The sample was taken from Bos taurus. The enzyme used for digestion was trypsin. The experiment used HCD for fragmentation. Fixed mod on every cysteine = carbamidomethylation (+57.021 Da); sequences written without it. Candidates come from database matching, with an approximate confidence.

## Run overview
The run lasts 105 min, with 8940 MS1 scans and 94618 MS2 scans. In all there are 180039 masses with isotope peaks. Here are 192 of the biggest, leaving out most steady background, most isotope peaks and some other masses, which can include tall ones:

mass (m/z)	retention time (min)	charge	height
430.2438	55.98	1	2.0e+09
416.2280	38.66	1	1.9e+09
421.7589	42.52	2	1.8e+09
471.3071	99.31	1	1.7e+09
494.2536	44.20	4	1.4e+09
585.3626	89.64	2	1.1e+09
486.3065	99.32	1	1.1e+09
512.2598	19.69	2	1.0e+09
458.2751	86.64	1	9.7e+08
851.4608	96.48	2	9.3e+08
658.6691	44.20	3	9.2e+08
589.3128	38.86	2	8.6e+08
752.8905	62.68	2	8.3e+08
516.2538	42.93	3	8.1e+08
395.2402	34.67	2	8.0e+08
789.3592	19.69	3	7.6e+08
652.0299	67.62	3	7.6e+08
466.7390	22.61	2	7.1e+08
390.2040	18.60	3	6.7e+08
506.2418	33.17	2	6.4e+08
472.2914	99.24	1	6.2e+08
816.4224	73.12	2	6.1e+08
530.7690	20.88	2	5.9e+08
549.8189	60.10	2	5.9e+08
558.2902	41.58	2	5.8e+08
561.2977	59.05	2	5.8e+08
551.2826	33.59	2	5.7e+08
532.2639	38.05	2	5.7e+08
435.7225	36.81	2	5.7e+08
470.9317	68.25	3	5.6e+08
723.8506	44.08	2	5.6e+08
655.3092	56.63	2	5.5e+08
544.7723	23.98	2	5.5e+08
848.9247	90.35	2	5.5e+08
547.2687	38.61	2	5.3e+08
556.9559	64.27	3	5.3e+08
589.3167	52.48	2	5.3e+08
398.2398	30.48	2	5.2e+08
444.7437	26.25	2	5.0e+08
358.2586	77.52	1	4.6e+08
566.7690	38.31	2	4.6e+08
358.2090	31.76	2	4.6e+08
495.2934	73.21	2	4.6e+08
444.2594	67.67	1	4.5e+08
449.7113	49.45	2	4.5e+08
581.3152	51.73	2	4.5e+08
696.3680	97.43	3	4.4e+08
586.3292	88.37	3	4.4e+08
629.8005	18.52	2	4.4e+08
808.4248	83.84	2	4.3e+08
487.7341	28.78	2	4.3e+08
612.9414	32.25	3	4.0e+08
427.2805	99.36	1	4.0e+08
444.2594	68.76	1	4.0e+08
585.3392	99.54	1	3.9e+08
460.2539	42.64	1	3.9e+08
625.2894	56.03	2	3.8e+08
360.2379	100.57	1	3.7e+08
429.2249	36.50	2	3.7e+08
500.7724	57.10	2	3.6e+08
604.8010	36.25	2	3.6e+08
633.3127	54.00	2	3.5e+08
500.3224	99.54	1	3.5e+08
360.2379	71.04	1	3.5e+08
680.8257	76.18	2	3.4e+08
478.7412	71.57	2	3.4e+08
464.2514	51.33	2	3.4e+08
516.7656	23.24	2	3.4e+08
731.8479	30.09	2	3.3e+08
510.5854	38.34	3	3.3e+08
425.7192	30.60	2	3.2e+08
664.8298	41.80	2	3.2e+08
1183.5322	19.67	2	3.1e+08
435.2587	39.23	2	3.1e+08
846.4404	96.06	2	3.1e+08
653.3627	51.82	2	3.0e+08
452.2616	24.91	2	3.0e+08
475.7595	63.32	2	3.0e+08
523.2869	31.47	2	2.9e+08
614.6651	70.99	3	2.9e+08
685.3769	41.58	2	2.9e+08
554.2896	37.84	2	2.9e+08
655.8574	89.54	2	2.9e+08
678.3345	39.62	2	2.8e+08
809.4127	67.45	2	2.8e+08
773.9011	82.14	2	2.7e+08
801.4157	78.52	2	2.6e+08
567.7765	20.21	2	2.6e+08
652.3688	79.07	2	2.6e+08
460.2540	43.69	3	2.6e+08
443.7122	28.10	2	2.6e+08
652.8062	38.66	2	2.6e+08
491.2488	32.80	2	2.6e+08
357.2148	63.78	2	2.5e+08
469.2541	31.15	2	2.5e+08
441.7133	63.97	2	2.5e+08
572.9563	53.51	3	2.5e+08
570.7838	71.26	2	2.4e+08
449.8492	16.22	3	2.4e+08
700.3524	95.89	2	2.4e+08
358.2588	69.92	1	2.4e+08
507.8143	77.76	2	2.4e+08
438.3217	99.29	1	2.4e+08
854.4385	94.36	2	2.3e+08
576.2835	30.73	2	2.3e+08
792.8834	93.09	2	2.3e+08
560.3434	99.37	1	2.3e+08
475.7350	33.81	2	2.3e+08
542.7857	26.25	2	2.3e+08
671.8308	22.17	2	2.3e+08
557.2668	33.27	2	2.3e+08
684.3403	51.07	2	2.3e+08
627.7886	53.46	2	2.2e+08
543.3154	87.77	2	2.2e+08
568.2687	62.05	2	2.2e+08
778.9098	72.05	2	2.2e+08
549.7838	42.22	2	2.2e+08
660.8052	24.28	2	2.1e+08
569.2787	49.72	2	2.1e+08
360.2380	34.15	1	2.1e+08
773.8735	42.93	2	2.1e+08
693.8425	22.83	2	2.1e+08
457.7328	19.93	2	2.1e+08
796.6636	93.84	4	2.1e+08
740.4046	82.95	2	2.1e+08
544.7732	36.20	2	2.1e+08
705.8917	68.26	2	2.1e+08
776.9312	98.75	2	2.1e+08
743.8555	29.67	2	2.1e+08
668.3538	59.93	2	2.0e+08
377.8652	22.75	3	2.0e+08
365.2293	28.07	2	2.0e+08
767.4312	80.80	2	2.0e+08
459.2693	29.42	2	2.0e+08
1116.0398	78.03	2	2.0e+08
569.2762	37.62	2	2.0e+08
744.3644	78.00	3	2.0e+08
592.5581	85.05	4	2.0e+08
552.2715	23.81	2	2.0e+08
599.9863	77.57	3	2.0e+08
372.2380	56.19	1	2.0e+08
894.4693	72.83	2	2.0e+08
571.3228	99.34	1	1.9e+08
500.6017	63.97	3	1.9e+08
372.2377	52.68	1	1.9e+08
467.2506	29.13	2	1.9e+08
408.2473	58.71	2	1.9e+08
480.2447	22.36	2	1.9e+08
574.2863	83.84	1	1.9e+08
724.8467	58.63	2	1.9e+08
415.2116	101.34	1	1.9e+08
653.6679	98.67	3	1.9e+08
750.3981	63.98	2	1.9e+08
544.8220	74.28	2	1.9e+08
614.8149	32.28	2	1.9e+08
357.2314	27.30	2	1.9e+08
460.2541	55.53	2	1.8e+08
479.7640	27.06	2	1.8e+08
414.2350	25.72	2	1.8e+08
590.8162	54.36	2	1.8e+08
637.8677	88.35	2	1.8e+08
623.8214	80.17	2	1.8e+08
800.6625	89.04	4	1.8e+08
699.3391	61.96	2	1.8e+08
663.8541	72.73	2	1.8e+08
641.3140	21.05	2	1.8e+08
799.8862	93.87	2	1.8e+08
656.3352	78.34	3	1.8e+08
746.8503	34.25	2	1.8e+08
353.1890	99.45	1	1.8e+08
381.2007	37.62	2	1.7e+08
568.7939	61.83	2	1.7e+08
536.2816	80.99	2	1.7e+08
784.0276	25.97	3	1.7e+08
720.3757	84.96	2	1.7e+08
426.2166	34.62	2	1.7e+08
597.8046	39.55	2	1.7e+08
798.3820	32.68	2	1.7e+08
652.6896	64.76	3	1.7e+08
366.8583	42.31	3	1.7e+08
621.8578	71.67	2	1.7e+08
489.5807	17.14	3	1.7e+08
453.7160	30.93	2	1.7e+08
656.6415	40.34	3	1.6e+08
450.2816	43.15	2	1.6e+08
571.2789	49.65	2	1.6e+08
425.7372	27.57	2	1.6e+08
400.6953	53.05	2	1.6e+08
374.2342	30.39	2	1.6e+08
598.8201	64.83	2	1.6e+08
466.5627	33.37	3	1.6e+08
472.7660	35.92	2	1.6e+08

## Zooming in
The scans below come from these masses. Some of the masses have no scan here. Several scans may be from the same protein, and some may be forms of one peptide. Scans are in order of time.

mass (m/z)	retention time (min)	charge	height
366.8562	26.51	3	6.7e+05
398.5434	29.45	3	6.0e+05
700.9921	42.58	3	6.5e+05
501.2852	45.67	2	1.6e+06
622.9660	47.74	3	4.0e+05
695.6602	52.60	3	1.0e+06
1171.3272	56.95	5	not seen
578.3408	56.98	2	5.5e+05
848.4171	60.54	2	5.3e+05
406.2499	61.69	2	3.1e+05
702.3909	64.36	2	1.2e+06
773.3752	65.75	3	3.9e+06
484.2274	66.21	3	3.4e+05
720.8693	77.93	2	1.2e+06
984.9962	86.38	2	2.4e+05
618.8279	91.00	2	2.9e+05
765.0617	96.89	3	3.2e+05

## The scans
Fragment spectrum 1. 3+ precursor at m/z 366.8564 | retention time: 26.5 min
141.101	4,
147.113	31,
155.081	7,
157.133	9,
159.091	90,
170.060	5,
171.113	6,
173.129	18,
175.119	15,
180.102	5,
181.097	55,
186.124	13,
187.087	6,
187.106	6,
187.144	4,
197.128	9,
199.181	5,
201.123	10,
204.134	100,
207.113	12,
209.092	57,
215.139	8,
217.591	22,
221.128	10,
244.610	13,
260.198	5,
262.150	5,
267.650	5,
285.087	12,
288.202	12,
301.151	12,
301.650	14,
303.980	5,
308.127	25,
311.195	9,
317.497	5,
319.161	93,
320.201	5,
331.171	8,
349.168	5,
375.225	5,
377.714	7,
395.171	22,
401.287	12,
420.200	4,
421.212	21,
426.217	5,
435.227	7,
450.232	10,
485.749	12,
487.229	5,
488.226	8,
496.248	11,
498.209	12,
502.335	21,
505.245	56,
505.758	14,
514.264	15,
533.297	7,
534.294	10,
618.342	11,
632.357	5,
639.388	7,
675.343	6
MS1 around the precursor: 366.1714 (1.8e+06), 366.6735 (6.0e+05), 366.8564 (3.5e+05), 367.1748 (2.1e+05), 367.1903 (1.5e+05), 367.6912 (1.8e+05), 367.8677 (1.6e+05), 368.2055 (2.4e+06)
Suggested sequence: AGTDDHTLIR
How sure: 0.90
Ion assignments:
141.101	4 ?,
147.113	31 ?,
155.081	7 ?,
157.133	9 ?,
159.091	90 ?,
170.060	5 ?,
171.113	6 ?,
173.129	18 ?,
175.119	15 y1+,
180.102	5 ?,
181.097	55 ?,
186.124	13 ?,
187.087	6 ?,
187.106	6 ?,
187.144	4 ?,
197.128	9 ?,
199.181	5 ?,
201.123	10 ?,
204.134	100 ?,
207.113	12 ?,
209.092	57 ?,
215.139	8 ?,
217.591	22 ?,
221.128	10 ?,
244.610	13 ?,
260.198	5 ?,
262.150	5 ?,
267.650	5 ?,
285.087	12 ?,
288.202	12 y2+,
301.151	12 ?,
301.650	14 ?,
303.980	5 ?,
308.127	25 ?,
311.195	9 y5-H2O++,
317.497	5 ?,
319.161	93 ?,
320.201	5 y5++,
331.171	8 ?,
349.168	5 ?,
375.225	5 ?,
377.714	7 y6++,
395.171	22 ?,
401.287	12 y3+,
420.200	4 ?,
421.212	21 ?,
426.217	5 y7-H2O++,
435.227	7 y7++,
450.232	10 ?,
485.749	12 y8++,
487.229	5 ?,
488.226	8 ?,
496.248	11 ?,
498.209	12 ?,
502.335	21 y4+,
505.245	56 ?,
505.758	14 ?,
514.264	15 y9++,
533.297	7 ?,
534.294	10 ?,
618.342	11 ?,
632.357	5 ?,
639.388	7 y5+,
675.343	6 ?

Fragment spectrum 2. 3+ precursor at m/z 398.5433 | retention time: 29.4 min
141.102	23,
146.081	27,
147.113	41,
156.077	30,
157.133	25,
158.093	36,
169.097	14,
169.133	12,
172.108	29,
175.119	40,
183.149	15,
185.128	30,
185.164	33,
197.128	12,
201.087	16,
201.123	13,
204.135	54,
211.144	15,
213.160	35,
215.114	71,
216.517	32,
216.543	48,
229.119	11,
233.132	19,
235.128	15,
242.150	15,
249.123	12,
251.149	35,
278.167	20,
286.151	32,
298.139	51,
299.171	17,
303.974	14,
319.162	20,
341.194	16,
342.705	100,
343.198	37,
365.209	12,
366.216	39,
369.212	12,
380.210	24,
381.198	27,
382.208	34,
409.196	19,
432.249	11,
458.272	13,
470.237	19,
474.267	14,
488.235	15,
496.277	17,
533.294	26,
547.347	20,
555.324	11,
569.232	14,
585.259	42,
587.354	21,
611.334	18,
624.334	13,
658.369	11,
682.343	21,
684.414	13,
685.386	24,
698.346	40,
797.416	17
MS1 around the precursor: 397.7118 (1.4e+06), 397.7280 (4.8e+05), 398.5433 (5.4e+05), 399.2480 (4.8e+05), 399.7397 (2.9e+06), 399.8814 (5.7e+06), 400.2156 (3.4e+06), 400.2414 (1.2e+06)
Suggested sequence: PAEVVLDEHGK
How sure: 0.99
Ion assignments:
141.102	23 a2+,
146.081	27 ?,
147.113	41 y1+,
156.077	30 ?,
157.133	25 ?,
158.093	36 ?,
169.097	14 b2+,
169.133	12 ?,
172.108	29 ?,
175.119	40 ?,
183.149	15 ?,
185.128	30 ?,
185.164	33 ?,
197.128	12 ?,
201.087	16 ?,
201.123	13 ?,
204.135	54 y2+,
211.144	15 ?,
213.160	35 ?,
215.114	71 ?,
216.517	32 ?,
216.543	48 ?,
229.119	11 ?,
233.132	19 ?,
235.128	15 ?,
242.150	15 ?,
249.123	12 ?,
251.149	35 ?,
278.167	20 ?,
286.151	32 ?,
298.139	51 b3+,
299.171	17 ?,
303.974	14 ?,
319.162	20 ?,
341.194	16 y3+,
342.705	100 ?,
343.198	37 ?,
365.209	12 ?,
366.216	39 ?,
369.212	12 ?,
380.210	24 ?,
381.198	27 ?,
382.208	34 ?,
409.196	19 ?,
432.249	11 ?,
458.272	13 ?,
470.237	19 y4+,
474.267	14 ?,
488.235	15 ?,
496.277	17 b5+,
533.294	26 ?,
547.347	20 ?,
555.324	11 ?,
569.232	14 ?,
585.259	42 y5+,
587.354	21 ?,
611.334	18 ?,
624.334	13 ?,
658.369	11 ?,
682.343	21 ?,
684.414	13 ?,
685.386	24 ?,
698.346	40 y6+,
797.416	17 y7+

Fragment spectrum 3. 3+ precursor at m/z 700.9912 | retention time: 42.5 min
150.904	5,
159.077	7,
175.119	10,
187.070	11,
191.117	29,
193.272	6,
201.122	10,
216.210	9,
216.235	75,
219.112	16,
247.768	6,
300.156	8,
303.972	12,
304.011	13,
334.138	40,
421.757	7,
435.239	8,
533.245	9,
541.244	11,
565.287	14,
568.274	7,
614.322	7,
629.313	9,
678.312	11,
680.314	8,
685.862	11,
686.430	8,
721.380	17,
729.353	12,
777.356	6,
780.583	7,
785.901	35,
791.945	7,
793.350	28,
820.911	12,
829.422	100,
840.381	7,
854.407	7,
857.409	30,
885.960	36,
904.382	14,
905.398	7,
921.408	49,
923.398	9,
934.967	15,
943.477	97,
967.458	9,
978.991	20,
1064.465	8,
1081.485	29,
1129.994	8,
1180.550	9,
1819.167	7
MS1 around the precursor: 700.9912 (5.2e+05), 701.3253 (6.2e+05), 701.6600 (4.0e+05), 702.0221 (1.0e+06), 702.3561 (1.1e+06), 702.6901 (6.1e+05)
Suggested sequence: GEISSHELNNVQDNEM(ox)LR
How sure: 0.99
Ion assignments:
150.904	5 ?,
159.077	7 a2+,
175.119	10 y1+,
187.070	11 b2+,
191.117	29 ?,
193.272	6 ?,
201.122	10 ?,
216.210	9 ?,
216.235	75 ?,
219.112	16 ?,
247.768	6 ?,
300.156	8 b3+,
303.972	12 ?,
304.011	13 ?,
334.138	40 ?,
421.757	7 ?,
435.239	8 y3+,
533.245	9 ?,
541.244	11 b10++,
565.287	14 ?,
568.274	7 ?,
614.322	7 y5-CH4SO+,
629.313	9 ?,
678.312	11 y5+,
680.314	8 ?,
685.862	11 ?,
686.430	8 ?,
721.380	17 ?,
729.353	12 y6-CH4SO+,
777.356	6 ?,
780.583	7 ?,
785.901	35 ?,
791.945	7 ?,
793.350	28 y6+,
820.911	12 ?,
829.422	100 ?,
840.381	7 ?,
854.407	7 ?,
857.409	30 y7-CH4SO+,
885.960	36 ?,
904.382	14 y7-NH3+,
905.398	7 ?,
921.408	49 y7+,
923.398	9 ?,
934.967	15 ?,
943.477	97 ?,
967.458	9 b9+,
978.991	20 ?,
1064.465	8 b10-NH3+,
1081.485	29 b10+,
1129.994	8 ?,
1180.550	9 b11+,
1819.167	7 ?

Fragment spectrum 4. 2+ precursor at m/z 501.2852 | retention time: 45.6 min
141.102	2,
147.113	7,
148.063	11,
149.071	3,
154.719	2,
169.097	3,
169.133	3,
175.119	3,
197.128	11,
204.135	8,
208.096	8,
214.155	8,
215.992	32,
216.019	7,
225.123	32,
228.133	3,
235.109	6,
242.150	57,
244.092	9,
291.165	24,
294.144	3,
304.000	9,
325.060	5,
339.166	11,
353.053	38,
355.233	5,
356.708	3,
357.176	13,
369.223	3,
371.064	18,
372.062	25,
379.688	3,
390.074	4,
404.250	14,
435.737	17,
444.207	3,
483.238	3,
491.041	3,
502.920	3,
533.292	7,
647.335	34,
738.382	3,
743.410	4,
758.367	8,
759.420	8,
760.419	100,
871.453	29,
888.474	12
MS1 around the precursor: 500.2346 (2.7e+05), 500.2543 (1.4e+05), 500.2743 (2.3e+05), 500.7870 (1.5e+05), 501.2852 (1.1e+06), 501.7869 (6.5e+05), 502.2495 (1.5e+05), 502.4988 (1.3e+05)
Suggested sequence: LQINELSGK
How sure: 0.99
Ion assignments:
141.102	2 ?,
147.113	7 y1+,
148.063	11 ?,
149.071	3 ?,
154.719	2 ?,
169.097	3 ?,
169.133	3 ?,
175.119	3 ?,
197.128	11 ?,
204.135	8 y2+,
208.096	8 ?,
214.155	8 a2+,
215.992	32 ?,
216.019	7 ?,
225.123	32 b2-NH3+,
228.133	3 IN internal,
235.109	6 ?,
242.150	57 b2+,
244.092	9 NE internal,
291.165	24 y3+,
294.144	3 ?,
304.000	9 ?,
325.060	5 ?,
339.166	11 INE-H2O internal,
353.053	38 ?,
355.233	5 b3+,
356.708	3 ?,
357.176	13 INE internal,
369.223	3 ?,
371.064	18 ?,
372.062	25 ?,
379.688	3 ?,
390.074	4 ?,
404.250	14 y4+,
435.737	17 y8-H2O++,
444.207	3 NELS internal,
483.238	3 ?,
491.041	3 ?,
502.920	3 ?,
533.292	7 y5+,
647.335	34 y6+,
738.382	3 ?,
743.410	4 ?,
758.367	8 ?,
759.420	8 ?,
760.419	100 y7+,
871.453	29 y8-NH3+,
888.474	12 y8+

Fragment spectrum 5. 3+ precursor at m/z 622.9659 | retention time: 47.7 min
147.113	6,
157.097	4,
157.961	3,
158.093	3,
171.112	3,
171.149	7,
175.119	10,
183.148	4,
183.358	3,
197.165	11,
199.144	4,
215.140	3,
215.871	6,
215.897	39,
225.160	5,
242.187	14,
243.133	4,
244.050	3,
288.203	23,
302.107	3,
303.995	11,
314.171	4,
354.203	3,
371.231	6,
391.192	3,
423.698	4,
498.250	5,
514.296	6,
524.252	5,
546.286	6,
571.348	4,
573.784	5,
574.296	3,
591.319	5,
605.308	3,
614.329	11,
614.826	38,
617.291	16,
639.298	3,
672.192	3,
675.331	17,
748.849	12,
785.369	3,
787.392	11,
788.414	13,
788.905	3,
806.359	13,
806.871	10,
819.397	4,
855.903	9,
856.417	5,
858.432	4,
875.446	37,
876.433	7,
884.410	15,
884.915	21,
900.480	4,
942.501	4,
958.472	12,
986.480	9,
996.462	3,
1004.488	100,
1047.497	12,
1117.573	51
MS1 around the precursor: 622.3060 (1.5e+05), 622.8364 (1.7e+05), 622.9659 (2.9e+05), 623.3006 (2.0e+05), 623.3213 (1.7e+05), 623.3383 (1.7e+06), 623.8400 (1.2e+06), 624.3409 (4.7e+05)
Suggested sequence: VGVDSDQEHLGIPESER
How sure: 0.99
Ion assignments:
147.113	6 ?,
157.097	4 b2+,
157.961	3 ?,
158.093	3 y1-NH3+,
171.112	3 ?,
171.149	7 ?,
175.119	10 y1+,
183.148	4 ?,
183.358	3 ?,
197.165	11 ?,
199.144	4 ?,
215.140	3 ?,
215.871	6 ?,
215.897	39 ?,
225.160	5 ?,
242.187	14 ?,
243.133	4 ?,
244.050	3 ?,
288.203	23 ?,
302.107	3 ?,
303.995	11 ?,
314.171	4 ?,
354.203	3 ?,
371.231	6 ?,
391.192	3 y3+,
423.698	4 ?,
498.250	5 ?,
514.296	6 ?,
524.252	5 ?,
546.286	6 ?,
571.348	4 ?,
573.784	5 ?,
574.296	3 ?,
591.319	5 ?,
605.308	3 ?,
614.329	11 ?,
614.826	38 ?,
617.291	16 y5+,
639.298	3 y11-NH3++,
672.192	3 ?,
675.331	17 ?,
748.849	12 y13++,
785.369	3 ?,
787.392	11 y7+,
788.414	13 ?,
788.905	3 ?,
806.359	13 y14++,
806.871	10 ?,
819.397	4 ?,
855.903	9 y15++,
856.417	5 ?,
858.432	4 ?,
875.446	37 ?,
876.433	7 ?,
884.410	15 y16++,
884.915	21 y16++ M+1,
900.480	4 y8+,
942.501	4 ?,
958.472	12 ?,
986.480	9 ?,
996.462	3 ?,
1004.488	100 ?,
1047.497	12 ?,
1117.573	51 ?

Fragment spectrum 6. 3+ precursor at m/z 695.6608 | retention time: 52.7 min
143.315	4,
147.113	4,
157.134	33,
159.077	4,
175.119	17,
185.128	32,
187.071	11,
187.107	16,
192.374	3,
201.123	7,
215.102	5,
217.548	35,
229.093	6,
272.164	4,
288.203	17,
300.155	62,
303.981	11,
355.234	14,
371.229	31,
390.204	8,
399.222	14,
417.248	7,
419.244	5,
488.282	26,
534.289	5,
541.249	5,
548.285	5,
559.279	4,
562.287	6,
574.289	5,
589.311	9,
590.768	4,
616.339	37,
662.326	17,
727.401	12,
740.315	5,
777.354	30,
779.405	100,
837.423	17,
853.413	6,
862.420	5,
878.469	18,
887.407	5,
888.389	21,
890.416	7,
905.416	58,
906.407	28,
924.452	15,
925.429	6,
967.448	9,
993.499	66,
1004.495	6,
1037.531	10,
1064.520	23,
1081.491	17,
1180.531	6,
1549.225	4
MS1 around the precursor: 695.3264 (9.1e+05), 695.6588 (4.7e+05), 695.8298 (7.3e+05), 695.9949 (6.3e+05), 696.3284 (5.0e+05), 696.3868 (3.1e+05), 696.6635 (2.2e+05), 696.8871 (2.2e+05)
Relative to scan 3, this peptide measures about 15.99 Da lighter. The peaks in common include that scan's b2+, b3+, b9+, b10+, b10++ and y1+. Moved by the same mass: scan 3's y3+ to 419.244, y5+ to 662.326, y6+ to 777.354, y7+ to 905.416.
Suggested sequence: GEISSHELNNVQDNEMLR
How sure: 0.99
Ion assignments:
143.315	4 ?,
147.113	4 ?,
157.134	33 ?,
159.077	4 a2+,
175.119	17 y1+,
185.128	32 ?,
187.071	11 b2+,
187.107	16 ?,
192.374	3 ?,
201.123	7 ?,
215.102	5 ?,
217.548	35 ?,
229.093	6 ?,
272.164	4 a3+,
288.203	17 y2+,
300.155	62 b3+,
303.981	11 ?,
355.234	14 ?,
371.229	31 ?,
390.204	8 ?,
399.222	14 ?,
417.248	7 ?,
419.244	5 y3+,
488.282	26 ?,
534.289	5 ?,
541.249	5 b10++,
548.285	5 y4+,
559.279	4 ?,
562.287	6 ?,
574.289	5 ?,
589.311	9 ?,
590.768	4 ?,
616.339	37 ?,
662.326	17 y5+,
727.401	12 ?,
740.315	5 b7+,
777.354	30 y6+,
779.405	100 ?,
837.423	17 ?,
853.413	6 b8+,
862.420	5 ?,
878.469	18 ?,
887.407	5 y7-H2O+,
888.389	21 y7-NH3+,
890.416	7 ?,
905.416	58 y7+,
906.407	28 ?,
924.452	15 ?,
925.429	6 ?,
967.448	9 b9+,
993.499	66 ?,
1004.495	6 y8+,
1037.531	10 ?,
1064.520	23 ?,
1081.491	17 b10+,
1180.531	6 ?,
1549.225	4 ?

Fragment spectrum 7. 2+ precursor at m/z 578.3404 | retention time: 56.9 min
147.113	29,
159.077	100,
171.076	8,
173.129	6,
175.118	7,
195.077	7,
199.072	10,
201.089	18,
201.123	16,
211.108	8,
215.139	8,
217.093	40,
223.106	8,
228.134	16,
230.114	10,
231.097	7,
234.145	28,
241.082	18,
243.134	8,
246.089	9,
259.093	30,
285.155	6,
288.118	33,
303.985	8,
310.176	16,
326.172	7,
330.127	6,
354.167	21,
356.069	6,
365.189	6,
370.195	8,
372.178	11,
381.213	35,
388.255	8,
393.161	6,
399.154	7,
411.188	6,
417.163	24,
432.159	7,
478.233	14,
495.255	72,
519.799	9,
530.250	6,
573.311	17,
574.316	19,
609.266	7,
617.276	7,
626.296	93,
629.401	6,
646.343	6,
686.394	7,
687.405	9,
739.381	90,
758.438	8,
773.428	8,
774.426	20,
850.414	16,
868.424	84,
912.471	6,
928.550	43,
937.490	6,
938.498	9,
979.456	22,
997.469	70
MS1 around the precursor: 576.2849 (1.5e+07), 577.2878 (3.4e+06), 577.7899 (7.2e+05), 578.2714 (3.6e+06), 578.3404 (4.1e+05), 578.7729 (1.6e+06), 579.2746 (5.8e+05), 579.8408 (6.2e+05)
Suggested sequence: VQGLELQQIK
How sure: 0.90
Ion assignments:
147.113	29 y1+,
159.077	100 ?,
171.076	8 ?,
173.129	6 ?,
175.118	7 ?,
195.077	7 ?,
199.072	10 ?,
201.089	18 ?,
201.123	16 ?,
211.108	8 b2-NH3+,
215.139	8 ?,
217.093	40 ?,
223.106	8 ?,
228.134	16 b2+,
230.114	10 ?,
231.097	7 ?,
234.145	28 ?,
241.082	18 ?,
243.134	8 ?,
246.089	9 ?,
259.093	30 ?,
285.155	6 b3+,
288.118	33 ?,
303.985	8 ?,
310.176	16 ?,
326.172	7 ?,
330.127	6 ?,
354.167	21 ?,
356.069	6 ?,
365.189	6 ?,
370.195	8 ?,
372.178	11 ?,
381.213	35 b4-NH3+,
388.255	8 y3+,
393.161	6 ?,
399.154	7 ?,
411.188	6 ?,
417.163	24 ?,
432.159	7 ?,
478.233	14 ?,
495.255	72 ?,
519.799	9 y9-H2O++,
530.250	6 ?,
573.311	17 ?,
574.316	19 ?,
609.266	7 ?,
617.276	7 ?,
626.296	93 ?,
629.401	6 y5+,
646.343	6 ?,
686.394	7 ?,
687.405	9 ?,
739.381	90 ?,
758.438	8 y6+,
773.428	8 ?,
774.426	20 ?,
850.414	16 ?,
868.424	84 ?,
912.471	6 ?,
928.550	43 y8+,
937.490	6 ?,
938.498	9 ?,
979.456	22 ?,
997.469	70 ?

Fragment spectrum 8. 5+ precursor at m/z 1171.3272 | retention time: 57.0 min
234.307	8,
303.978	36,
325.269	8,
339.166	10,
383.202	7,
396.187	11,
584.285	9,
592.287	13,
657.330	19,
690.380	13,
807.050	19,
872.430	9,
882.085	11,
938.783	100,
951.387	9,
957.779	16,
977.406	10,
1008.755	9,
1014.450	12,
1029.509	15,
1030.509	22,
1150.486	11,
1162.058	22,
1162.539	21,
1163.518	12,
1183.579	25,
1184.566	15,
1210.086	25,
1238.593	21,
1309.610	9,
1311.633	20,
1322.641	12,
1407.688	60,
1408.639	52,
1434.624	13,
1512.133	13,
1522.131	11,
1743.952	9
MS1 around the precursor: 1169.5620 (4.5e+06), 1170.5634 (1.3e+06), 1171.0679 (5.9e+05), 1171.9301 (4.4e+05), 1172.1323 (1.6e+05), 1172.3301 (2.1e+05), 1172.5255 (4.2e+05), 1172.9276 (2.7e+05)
Suggested sequence: no confident match

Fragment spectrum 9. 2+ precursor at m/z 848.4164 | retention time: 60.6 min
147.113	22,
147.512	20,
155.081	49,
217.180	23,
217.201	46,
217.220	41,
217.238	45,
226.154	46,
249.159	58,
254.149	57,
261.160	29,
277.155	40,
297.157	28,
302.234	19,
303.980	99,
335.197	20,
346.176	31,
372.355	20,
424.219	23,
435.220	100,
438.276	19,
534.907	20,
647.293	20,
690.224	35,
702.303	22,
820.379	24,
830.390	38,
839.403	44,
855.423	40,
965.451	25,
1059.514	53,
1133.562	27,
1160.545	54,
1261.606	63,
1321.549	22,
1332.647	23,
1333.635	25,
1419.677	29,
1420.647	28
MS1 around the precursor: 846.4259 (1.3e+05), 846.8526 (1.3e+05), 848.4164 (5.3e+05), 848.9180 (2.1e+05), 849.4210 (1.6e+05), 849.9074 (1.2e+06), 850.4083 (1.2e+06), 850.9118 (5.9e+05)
Suggested sequence: YLSATTGFGSNYVTSK
How sure: 0.99
Ion assignments:
147.113	22 y1+,
147.512	20 ?,
155.081	49 ?,
217.180	23 ?,
217.201	46 ?,
217.220	41 ?,
217.238	45 ?,
226.154	46 ?,
249.159	58 a2+,
254.149	57 ?,
261.160	29 ?,
277.155	40 b2+,
297.157	28 ?,
302.234	19 ?,
303.980	99 ?,
335.197	20 y3+,
346.176	31 b3-H2O+,
372.355	20 ?,
424.219	23 ?,
435.220	100 ?,
438.276	19 ?,
534.907	20 ?,
647.293	20 ?,
690.224	35 ?,
702.303	22 ?,
820.379	24 ?,
830.390	38 ?,
839.403	44 ?,
855.423	40 y8+,
965.451	25 ?,
1059.514	53 y10+,
1133.562	27 ?,
1160.545	54 ?,
1261.606	63 y12+,
1321.549	22 ?,
1332.647	23 y13+,
1333.635	25 ?,
1419.677	29 y14+,
1420.647	28 ?

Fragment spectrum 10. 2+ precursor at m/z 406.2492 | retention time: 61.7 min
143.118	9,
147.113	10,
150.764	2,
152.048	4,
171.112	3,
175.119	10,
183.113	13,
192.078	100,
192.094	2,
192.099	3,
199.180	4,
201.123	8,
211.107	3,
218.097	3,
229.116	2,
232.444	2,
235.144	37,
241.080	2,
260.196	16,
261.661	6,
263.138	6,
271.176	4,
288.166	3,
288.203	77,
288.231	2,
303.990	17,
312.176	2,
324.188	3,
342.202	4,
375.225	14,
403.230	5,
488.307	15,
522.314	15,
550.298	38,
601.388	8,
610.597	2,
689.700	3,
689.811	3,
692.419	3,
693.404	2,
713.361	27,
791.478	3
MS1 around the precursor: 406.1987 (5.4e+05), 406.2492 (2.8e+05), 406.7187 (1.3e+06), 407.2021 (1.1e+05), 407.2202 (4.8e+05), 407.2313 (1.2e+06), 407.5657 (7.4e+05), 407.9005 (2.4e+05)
Suggested sequence: (pyro)-QVLEVLK
How sure: 0.90
Ion assignments:
143.118	9 ?,
147.113	10 y1+,
150.764	2 ?,
152.048	4 ?,
171.112	3 ?,
175.119	10 ?,
183.113	13 a2+,
192.078	100 ?,
192.094	2 ?,
192.099	3 ?,
199.180	4 ?,
201.123	8 ?,
211.107	3 b2+,
218.097	3 ?,
229.116	2 ?,
232.444	2 ?,
235.144	37 ?,
241.080	2 ?,
260.196	16 y2+,
261.661	6 ?,
263.138	6 ?,
271.176	4 ?,
288.166	3 ?,
288.203	77 ?,
288.231	2 ?,
303.990	17 ?,
312.176	2 ?,
324.188	3 b3+,
342.202	4 ?,
375.225	14 ?,
403.230	5 ?,
488.307	15 y4+,
522.314	15 ?,
550.298	38 ?,
601.388	8 y5+,
610.597	2 ?,
689.700	3 ?,
689.811	3 ?,
692.419	3 ?,
693.404	2 ?,
713.361	27 ?,
791.478	3 ?

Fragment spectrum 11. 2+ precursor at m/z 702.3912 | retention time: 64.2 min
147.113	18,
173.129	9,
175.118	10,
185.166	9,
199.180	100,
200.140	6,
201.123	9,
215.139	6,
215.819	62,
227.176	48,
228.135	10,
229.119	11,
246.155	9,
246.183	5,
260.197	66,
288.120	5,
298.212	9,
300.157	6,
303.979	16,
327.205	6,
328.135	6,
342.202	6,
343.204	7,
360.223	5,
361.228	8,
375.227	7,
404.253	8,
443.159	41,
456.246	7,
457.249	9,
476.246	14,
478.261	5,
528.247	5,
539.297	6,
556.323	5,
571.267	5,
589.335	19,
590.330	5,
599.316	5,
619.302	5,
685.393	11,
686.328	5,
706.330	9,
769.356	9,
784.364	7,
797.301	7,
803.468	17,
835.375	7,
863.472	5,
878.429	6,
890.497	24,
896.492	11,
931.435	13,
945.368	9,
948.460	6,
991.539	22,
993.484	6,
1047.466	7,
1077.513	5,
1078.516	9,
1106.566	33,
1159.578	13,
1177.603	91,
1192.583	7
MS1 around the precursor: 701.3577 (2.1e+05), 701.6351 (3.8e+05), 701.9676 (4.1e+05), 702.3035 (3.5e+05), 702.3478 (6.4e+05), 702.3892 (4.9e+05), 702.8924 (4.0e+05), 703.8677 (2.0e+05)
Suggested sequence: LIADTSTIITEAR
How sure: 0.99
Ion assignments:
147.113	18 ?,
173.129	9 ?,
175.118	10 y1+,
185.166	9 ?,
199.180	100 a2+,
200.140	6 ?,
201.123	9 ?,
215.139	6 TI internal,
215.819	62 ?,
227.176	48 b2+,
228.135	10 ?,
229.119	11 ?,
246.155	9 y2+,
246.183	5 ?,
260.197	66 ?,
288.120	5 ADT internal,
298.212	9 b3+,
300.157	6 IAD internal,
303.979	16 ?,
327.205	6 ?,
328.135	6 ?,
342.202	6 ?,
343.204	7 y6-NH3++,
360.223	5 ?,
361.228	8 ?,
375.227	7 ?,
404.253	8 ?,
443.159	41 ?,
456.246	7 ?,
457.249	9 ?,
476.246	14 y4+,
478.261	5 ?,
528.247	5 ?,
539.297	6 ?,
556.323	5 ?,
571.267	5 ?,
589.335	19 y5+,
590.330	5 ?,
599.316	5 ?,
619.302	5 ?,
685.393	11 y6-NH3+,
686.328	5 ?,
706.330	9 ?,
769.356	9 ?,
784.364	7 ?,
797.301	7 ?,
803.468	17 y7+,
835.375	7 ?,
863.472	5 ?,
878.429	6 ?,
890.497	24 y8+,
896.492	11 ?,
931.435	13 ?,
945.368	9 ?,
948.460	6 ?,
991.539	22 y9+,
993.484	6 ?,
1047.466	7 ?,
1077.513	5 ?,
1078.516	9 ?,
1106.566	33 y10+,
1159.578	13 y11-H2O+,
1177.603	91 y11+,
1192.583	7 ?

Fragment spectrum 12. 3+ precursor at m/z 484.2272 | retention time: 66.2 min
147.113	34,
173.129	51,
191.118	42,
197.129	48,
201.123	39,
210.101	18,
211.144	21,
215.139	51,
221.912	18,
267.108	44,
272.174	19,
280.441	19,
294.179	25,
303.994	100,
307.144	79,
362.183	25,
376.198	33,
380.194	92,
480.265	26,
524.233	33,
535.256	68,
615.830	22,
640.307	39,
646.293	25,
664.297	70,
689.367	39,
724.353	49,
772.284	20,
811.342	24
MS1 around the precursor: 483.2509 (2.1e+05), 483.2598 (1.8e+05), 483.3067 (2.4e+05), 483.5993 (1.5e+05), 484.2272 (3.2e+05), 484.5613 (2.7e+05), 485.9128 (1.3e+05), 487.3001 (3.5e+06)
Suggested sequence: EHIPYFEDICK
How sure: 0.99
Ion assignments:
147.113	34 y1+,
173.129	51 ?,
191.118	42 ?,
197.129	48 ?,
201.123	39 ?,
210.101	18 ?,
211.144	21 IP internal,
215.139	51 ?,
221.912	18 ?,
267.108	44 b2+,
272.174	19 ?,
280.441	19 ?,
294.179	25 ?,
303.994	100 ?,
307.144	79 y2+,
362.183	25 b3-H2O+,
376.198	33 ?,
380.194	92 b3+,
480.265	26 ?,
524.233	33 ?,
535.256	68 y4+,
615.830	22 ?,
640.307	39 b5+,
646.293	25 y5-H2O+,
664.297	70 y5+,
689.367	39 ?,
724.353	49 ?,
772.284	20 ?,
811.342	24 ?

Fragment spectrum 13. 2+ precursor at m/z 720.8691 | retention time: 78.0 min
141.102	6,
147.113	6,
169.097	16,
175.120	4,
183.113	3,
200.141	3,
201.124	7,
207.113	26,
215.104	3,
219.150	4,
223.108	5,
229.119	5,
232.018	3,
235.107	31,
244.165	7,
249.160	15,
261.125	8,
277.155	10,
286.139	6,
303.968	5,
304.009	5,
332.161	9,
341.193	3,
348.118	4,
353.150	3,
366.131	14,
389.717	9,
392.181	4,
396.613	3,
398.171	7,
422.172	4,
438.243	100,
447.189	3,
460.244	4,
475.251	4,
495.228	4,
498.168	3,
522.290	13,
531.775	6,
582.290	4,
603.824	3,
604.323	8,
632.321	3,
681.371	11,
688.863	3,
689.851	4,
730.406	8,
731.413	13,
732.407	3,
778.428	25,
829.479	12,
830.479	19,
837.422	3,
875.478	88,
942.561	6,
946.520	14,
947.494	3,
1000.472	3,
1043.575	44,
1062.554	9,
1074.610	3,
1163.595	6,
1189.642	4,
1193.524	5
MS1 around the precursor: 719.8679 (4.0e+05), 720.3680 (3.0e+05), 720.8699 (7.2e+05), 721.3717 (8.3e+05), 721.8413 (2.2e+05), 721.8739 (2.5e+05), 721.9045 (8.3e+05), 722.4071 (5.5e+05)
Suggested sequence: SFYPAPPPGPWPK
How sure: 0.99
Ion assignments:
141.102	6 PA-CO internal,
147.113	6 y1+,
169.097	16 PA internal,
175.120	4 ?,
183.113	3 ?,
200.141	3 ?,
201.124	7 ?,
207.113	26 a2+,
215.104	3 ?,
219.150	4 ?,
223.108	5 ?,
229.119	5 ?,
232.018	3 ?,
235.107	31 b2+,
244.165	7 y2+,
249.160	15 ?,
261.125	8 YP internal,
277.155	10 ?,
286.139	6 ?,
303.968	5 ?,
304.009	5 ?,
332.161	9 YPA internal,
341.193	3 y6++,
348.118	4 ?,
353.150	3 ?,
366.131	14 ?,
389.717	9 y7++,
392.181	4 ?,
396.613	3 ?,
398.171	7 b3+,
422.172	4 ?,
438.243	100 y8++,
447.189	3 ?,
460.244	4 ?,
475.251	4 ?,
495.228	4 b4+,
498.168	3 ?,
522.290	13 y10++,
531.775	6 ?,
582.290	4 ?,
603.824	3 y11++,
604.323	8 ?,
632.321	3 PPPGPW internal,
681.371	11 y6+,
688.863	3 ?,
689.851	4 ?,
730.406	8 ?,
731.413	13 ?,
732.407	3 ?,
778.428	25 y7+,
829.479	12 ?,
830.479	19 ?,
837.422	3 ?,
875.478	88 y8+,
942.561	6 ?,
946.520	14 y9+,
947.494	3 ?,
1000.472	3 ?,
1043.575	44 y10+,
1062.554	9 ?,
1074.610	3 ?,
1163.595	6 ?,
1189.642	4 ?,
1193.524	5 ?
Another precursor seems to contribute: YSDMIVAAIQAEK [z=2] - 366.131 = b3+ | 475.251 = y4+ | 730.406 = y7+ | 829.479 = y8+ | 942.561 = y9+

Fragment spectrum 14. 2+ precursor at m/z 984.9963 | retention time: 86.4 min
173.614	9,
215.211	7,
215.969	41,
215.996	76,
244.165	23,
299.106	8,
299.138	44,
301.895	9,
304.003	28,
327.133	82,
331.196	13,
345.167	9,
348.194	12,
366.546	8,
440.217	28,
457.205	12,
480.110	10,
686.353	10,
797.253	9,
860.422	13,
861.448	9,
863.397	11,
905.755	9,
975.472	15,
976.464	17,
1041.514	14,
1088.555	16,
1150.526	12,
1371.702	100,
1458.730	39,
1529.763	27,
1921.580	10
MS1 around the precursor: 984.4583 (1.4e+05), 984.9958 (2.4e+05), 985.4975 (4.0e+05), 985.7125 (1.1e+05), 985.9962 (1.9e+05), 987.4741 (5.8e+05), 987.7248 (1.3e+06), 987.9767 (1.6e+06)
Suggested sequence: YYIASPSVLDITAEDPSK
How sure: 0.90
Ion assignments:
173.614	9 ?,
215.211	7 ?,
215.969	41 ?,
215.996	76 ?,
244.165	23 ?,
299.106	8 ?,
299.138	44 a2+,
301.895	9 ?,
304.003	28 ?,
327.133	82 b2+,
331.196	13 y3+,
345.167	9 ?,
348.194	12 YIA internal,
366.546	8 ?,
440.217	28 b3+,
457.205	12 ?,
480.110	10 ?,
686.353	10 y13++,
797.253	9 ?,
860.422	13 y8+,
861.448	9 ?,
863.397	11 ?,
905.755	9 ?,
975.472	15 y9+,
976.464	17 parent-NH3++,
1041.514	14 ?,
1088.555	16 y10+,
1150.526	12 ?,
1371.702	100 y13+,
1458.730	39 y14+,
1529.763	27 y15+,
1921.580	10 ?

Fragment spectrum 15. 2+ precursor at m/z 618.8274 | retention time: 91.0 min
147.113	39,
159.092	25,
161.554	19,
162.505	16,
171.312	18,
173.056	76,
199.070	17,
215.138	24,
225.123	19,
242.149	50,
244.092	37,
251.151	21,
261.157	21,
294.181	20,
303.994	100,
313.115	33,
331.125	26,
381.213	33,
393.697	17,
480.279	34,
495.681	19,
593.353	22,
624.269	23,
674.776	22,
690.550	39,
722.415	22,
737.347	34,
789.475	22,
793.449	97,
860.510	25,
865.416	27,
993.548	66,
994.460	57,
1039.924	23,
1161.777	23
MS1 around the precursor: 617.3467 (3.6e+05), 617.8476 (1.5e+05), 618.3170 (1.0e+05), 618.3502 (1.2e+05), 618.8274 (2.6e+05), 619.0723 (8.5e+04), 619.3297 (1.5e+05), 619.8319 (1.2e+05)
Suggested sequence: DGASLAELVSFK
How sure: 0.99
Ion assignments:
147.113	39 y1+,
159.092	25 ?,
161.554	19 ?,
162.505	16 ?,
171.312	18 ?,
173.056	76 b2+,
199.070	17 ?,
215.138	24 ?,
225.123	19 ?,
242.149	50 ?,
244.092	37 b3+,
251.151	21 ?,
261.157	21 ?,
294.181	20 y2+,
303.994	100 ?,
313.115	33 b4-H2O+,
331.125	26 b4+,
381.213	33 y3+,
393.697	17 ?,
480.279	34 y4+,
495.681	19 ?,
593.353	22 ?,
624.269	23 ?,
674.776	22 ?,
690.550	39 ?,
722.415	22 y6+,
737.347	34 ?,
789.475	22 ?,
793.449	97 y7+,
860.510	25 ?,
865.416	27 ?,
993.548	66 y9+,
994.460	57 ?,
1039.924	23 ?,
1161.777	23 ?

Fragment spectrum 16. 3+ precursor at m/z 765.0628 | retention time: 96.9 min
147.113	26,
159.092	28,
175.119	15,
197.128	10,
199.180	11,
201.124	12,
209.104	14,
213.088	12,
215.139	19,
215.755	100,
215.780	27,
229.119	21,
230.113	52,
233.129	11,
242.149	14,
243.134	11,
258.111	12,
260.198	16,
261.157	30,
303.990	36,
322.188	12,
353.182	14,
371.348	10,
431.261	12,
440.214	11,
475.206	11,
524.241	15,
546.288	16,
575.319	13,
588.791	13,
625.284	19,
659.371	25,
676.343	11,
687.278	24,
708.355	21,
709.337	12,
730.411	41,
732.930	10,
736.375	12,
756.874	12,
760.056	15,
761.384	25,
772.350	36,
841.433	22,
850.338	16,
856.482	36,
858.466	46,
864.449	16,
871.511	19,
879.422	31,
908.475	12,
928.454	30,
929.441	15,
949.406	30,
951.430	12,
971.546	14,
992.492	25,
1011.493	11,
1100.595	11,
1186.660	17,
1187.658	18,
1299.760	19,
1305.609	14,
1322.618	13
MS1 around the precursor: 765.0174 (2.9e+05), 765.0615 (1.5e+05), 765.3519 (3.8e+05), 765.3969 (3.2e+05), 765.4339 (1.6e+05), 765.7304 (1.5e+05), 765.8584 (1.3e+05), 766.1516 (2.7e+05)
Suggested sequence: AHLALEEDLNSEIQALDAVNK
How sure: 0.99
Ion assignments:
147.113	26 y1+,
159.092	28 ?,
175.119	15 ?,
197.128	10 ?,
199.180	11 ?,
201.124	12 ?,
209.104	14 b2+,
213.088	12 ?,
215.139	19 ?,
215.755	100 ?,
215.780	27 ?,
229.119	21 ?,
230.113	52 ?,
233.129	11 ?,
242.149	14 ?,
243.134	11 ?,
258.111	12 ?,
260.198	16 ?,
261.157	30 y2+,
303.990	36 ?,
322.188	12 b3+,
353.182	14 ?,
371.348	10 ?,
431.261	12 y4+,
440.214	11 b8++,
475.206	11 ?,
524.241	15 ?,
546.288	16 y5+,
575.319	13 ?,
588.791	13 ?,
625.284	19 ?,
659.371	25 y6+,
676.343	11 ?,
687.278	24 ?,
708.355	21 ?,
709.337	12 ?,
730.411	41 y7+,
732.930	10 ?,
736.375	12 ?,
756.874	12 y14-NH3++,
760.056	15 ?,
761.384	25 ?,
772.350	36 ?,
841.433	22 y8-NH3+,
850.338	16 ?,
856.482	36 ?,
858.466	46 y8+,
864.449	16 ?,
871.511	19 ?,
879.422	31 b8+,
908.475	12 ?,
928.454	30 ?,
929.441	15 ?,
949.406	30 ?,
951.430	12 ?,
971.546	14 y9+,
992.492	25 b9+,
1011.493	11 ?,
1100.595	11 y10+,
1186.660	17 ?,
1187.658	18 ?,
1299.760	19 ?,
1305.609	14 b12-NH3+,
1322.618	13 b12+

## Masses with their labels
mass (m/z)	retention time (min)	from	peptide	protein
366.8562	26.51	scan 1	AGTDDHTLIR	ANXA5
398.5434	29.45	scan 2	PAEVVLDEHGK	SERINC5
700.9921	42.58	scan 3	GEISSHELNNVQDNEM(ox)LR	SLC9A6
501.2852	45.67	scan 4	LQINELSGK	MTCL3
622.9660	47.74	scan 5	VGVDSDQEHLGIPESER	SLC9A6
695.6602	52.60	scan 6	GEISSHELNNVQDNEMLR	SLC9A6
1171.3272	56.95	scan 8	not assigned	-
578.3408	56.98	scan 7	VQGLELQQIK	PXK
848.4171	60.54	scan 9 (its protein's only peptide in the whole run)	YLSATTGFGSNYVTSK	HSD17B7 (rests on one peptide)
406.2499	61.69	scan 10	(pyro)-QVLEVLK	PXK
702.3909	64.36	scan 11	LIADTSTIITEAR	MTCL3
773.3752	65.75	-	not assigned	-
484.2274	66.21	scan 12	EHIPYFEDICK	SERINC5
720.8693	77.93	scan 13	SFYPAPPPGPWPK	MTCL3
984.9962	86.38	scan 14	YYIASPSVLDITAEDPSK	HAT1
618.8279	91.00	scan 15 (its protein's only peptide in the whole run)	DGASLAELVSFK	PCID2 (rests on one peptide)
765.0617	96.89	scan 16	AHLALEEDLNSEIQALDAVNK	ATRX

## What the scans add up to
- Scans 2 and 12: 2 peptides of Serine incorporator 5 (SERINC5, F1N5T9). These scans cover residues 62-72 and 281-291 of its 480 residues.
- Scans 3, 5 and 6: 2 peptides of Sodium/hydrogen exchanger (SLC9A6, A7MB44). These scans cover residues 158-175 and 541-557 of its 702 residues.
- Scans 4, 11 and 13: 3 peptides of MTCL family member 3 (MTCL3, E1BGU5). These scans cover residues 711-719, 798-810 and 835-847 of its 950 residues.
- Scans 7 and 10: 2 peptides of PX domain-containing protein kinase-like protein (PXK, A0AAA9ST10). These scans cover residues 257-266 and 271-277 of its 661 residues.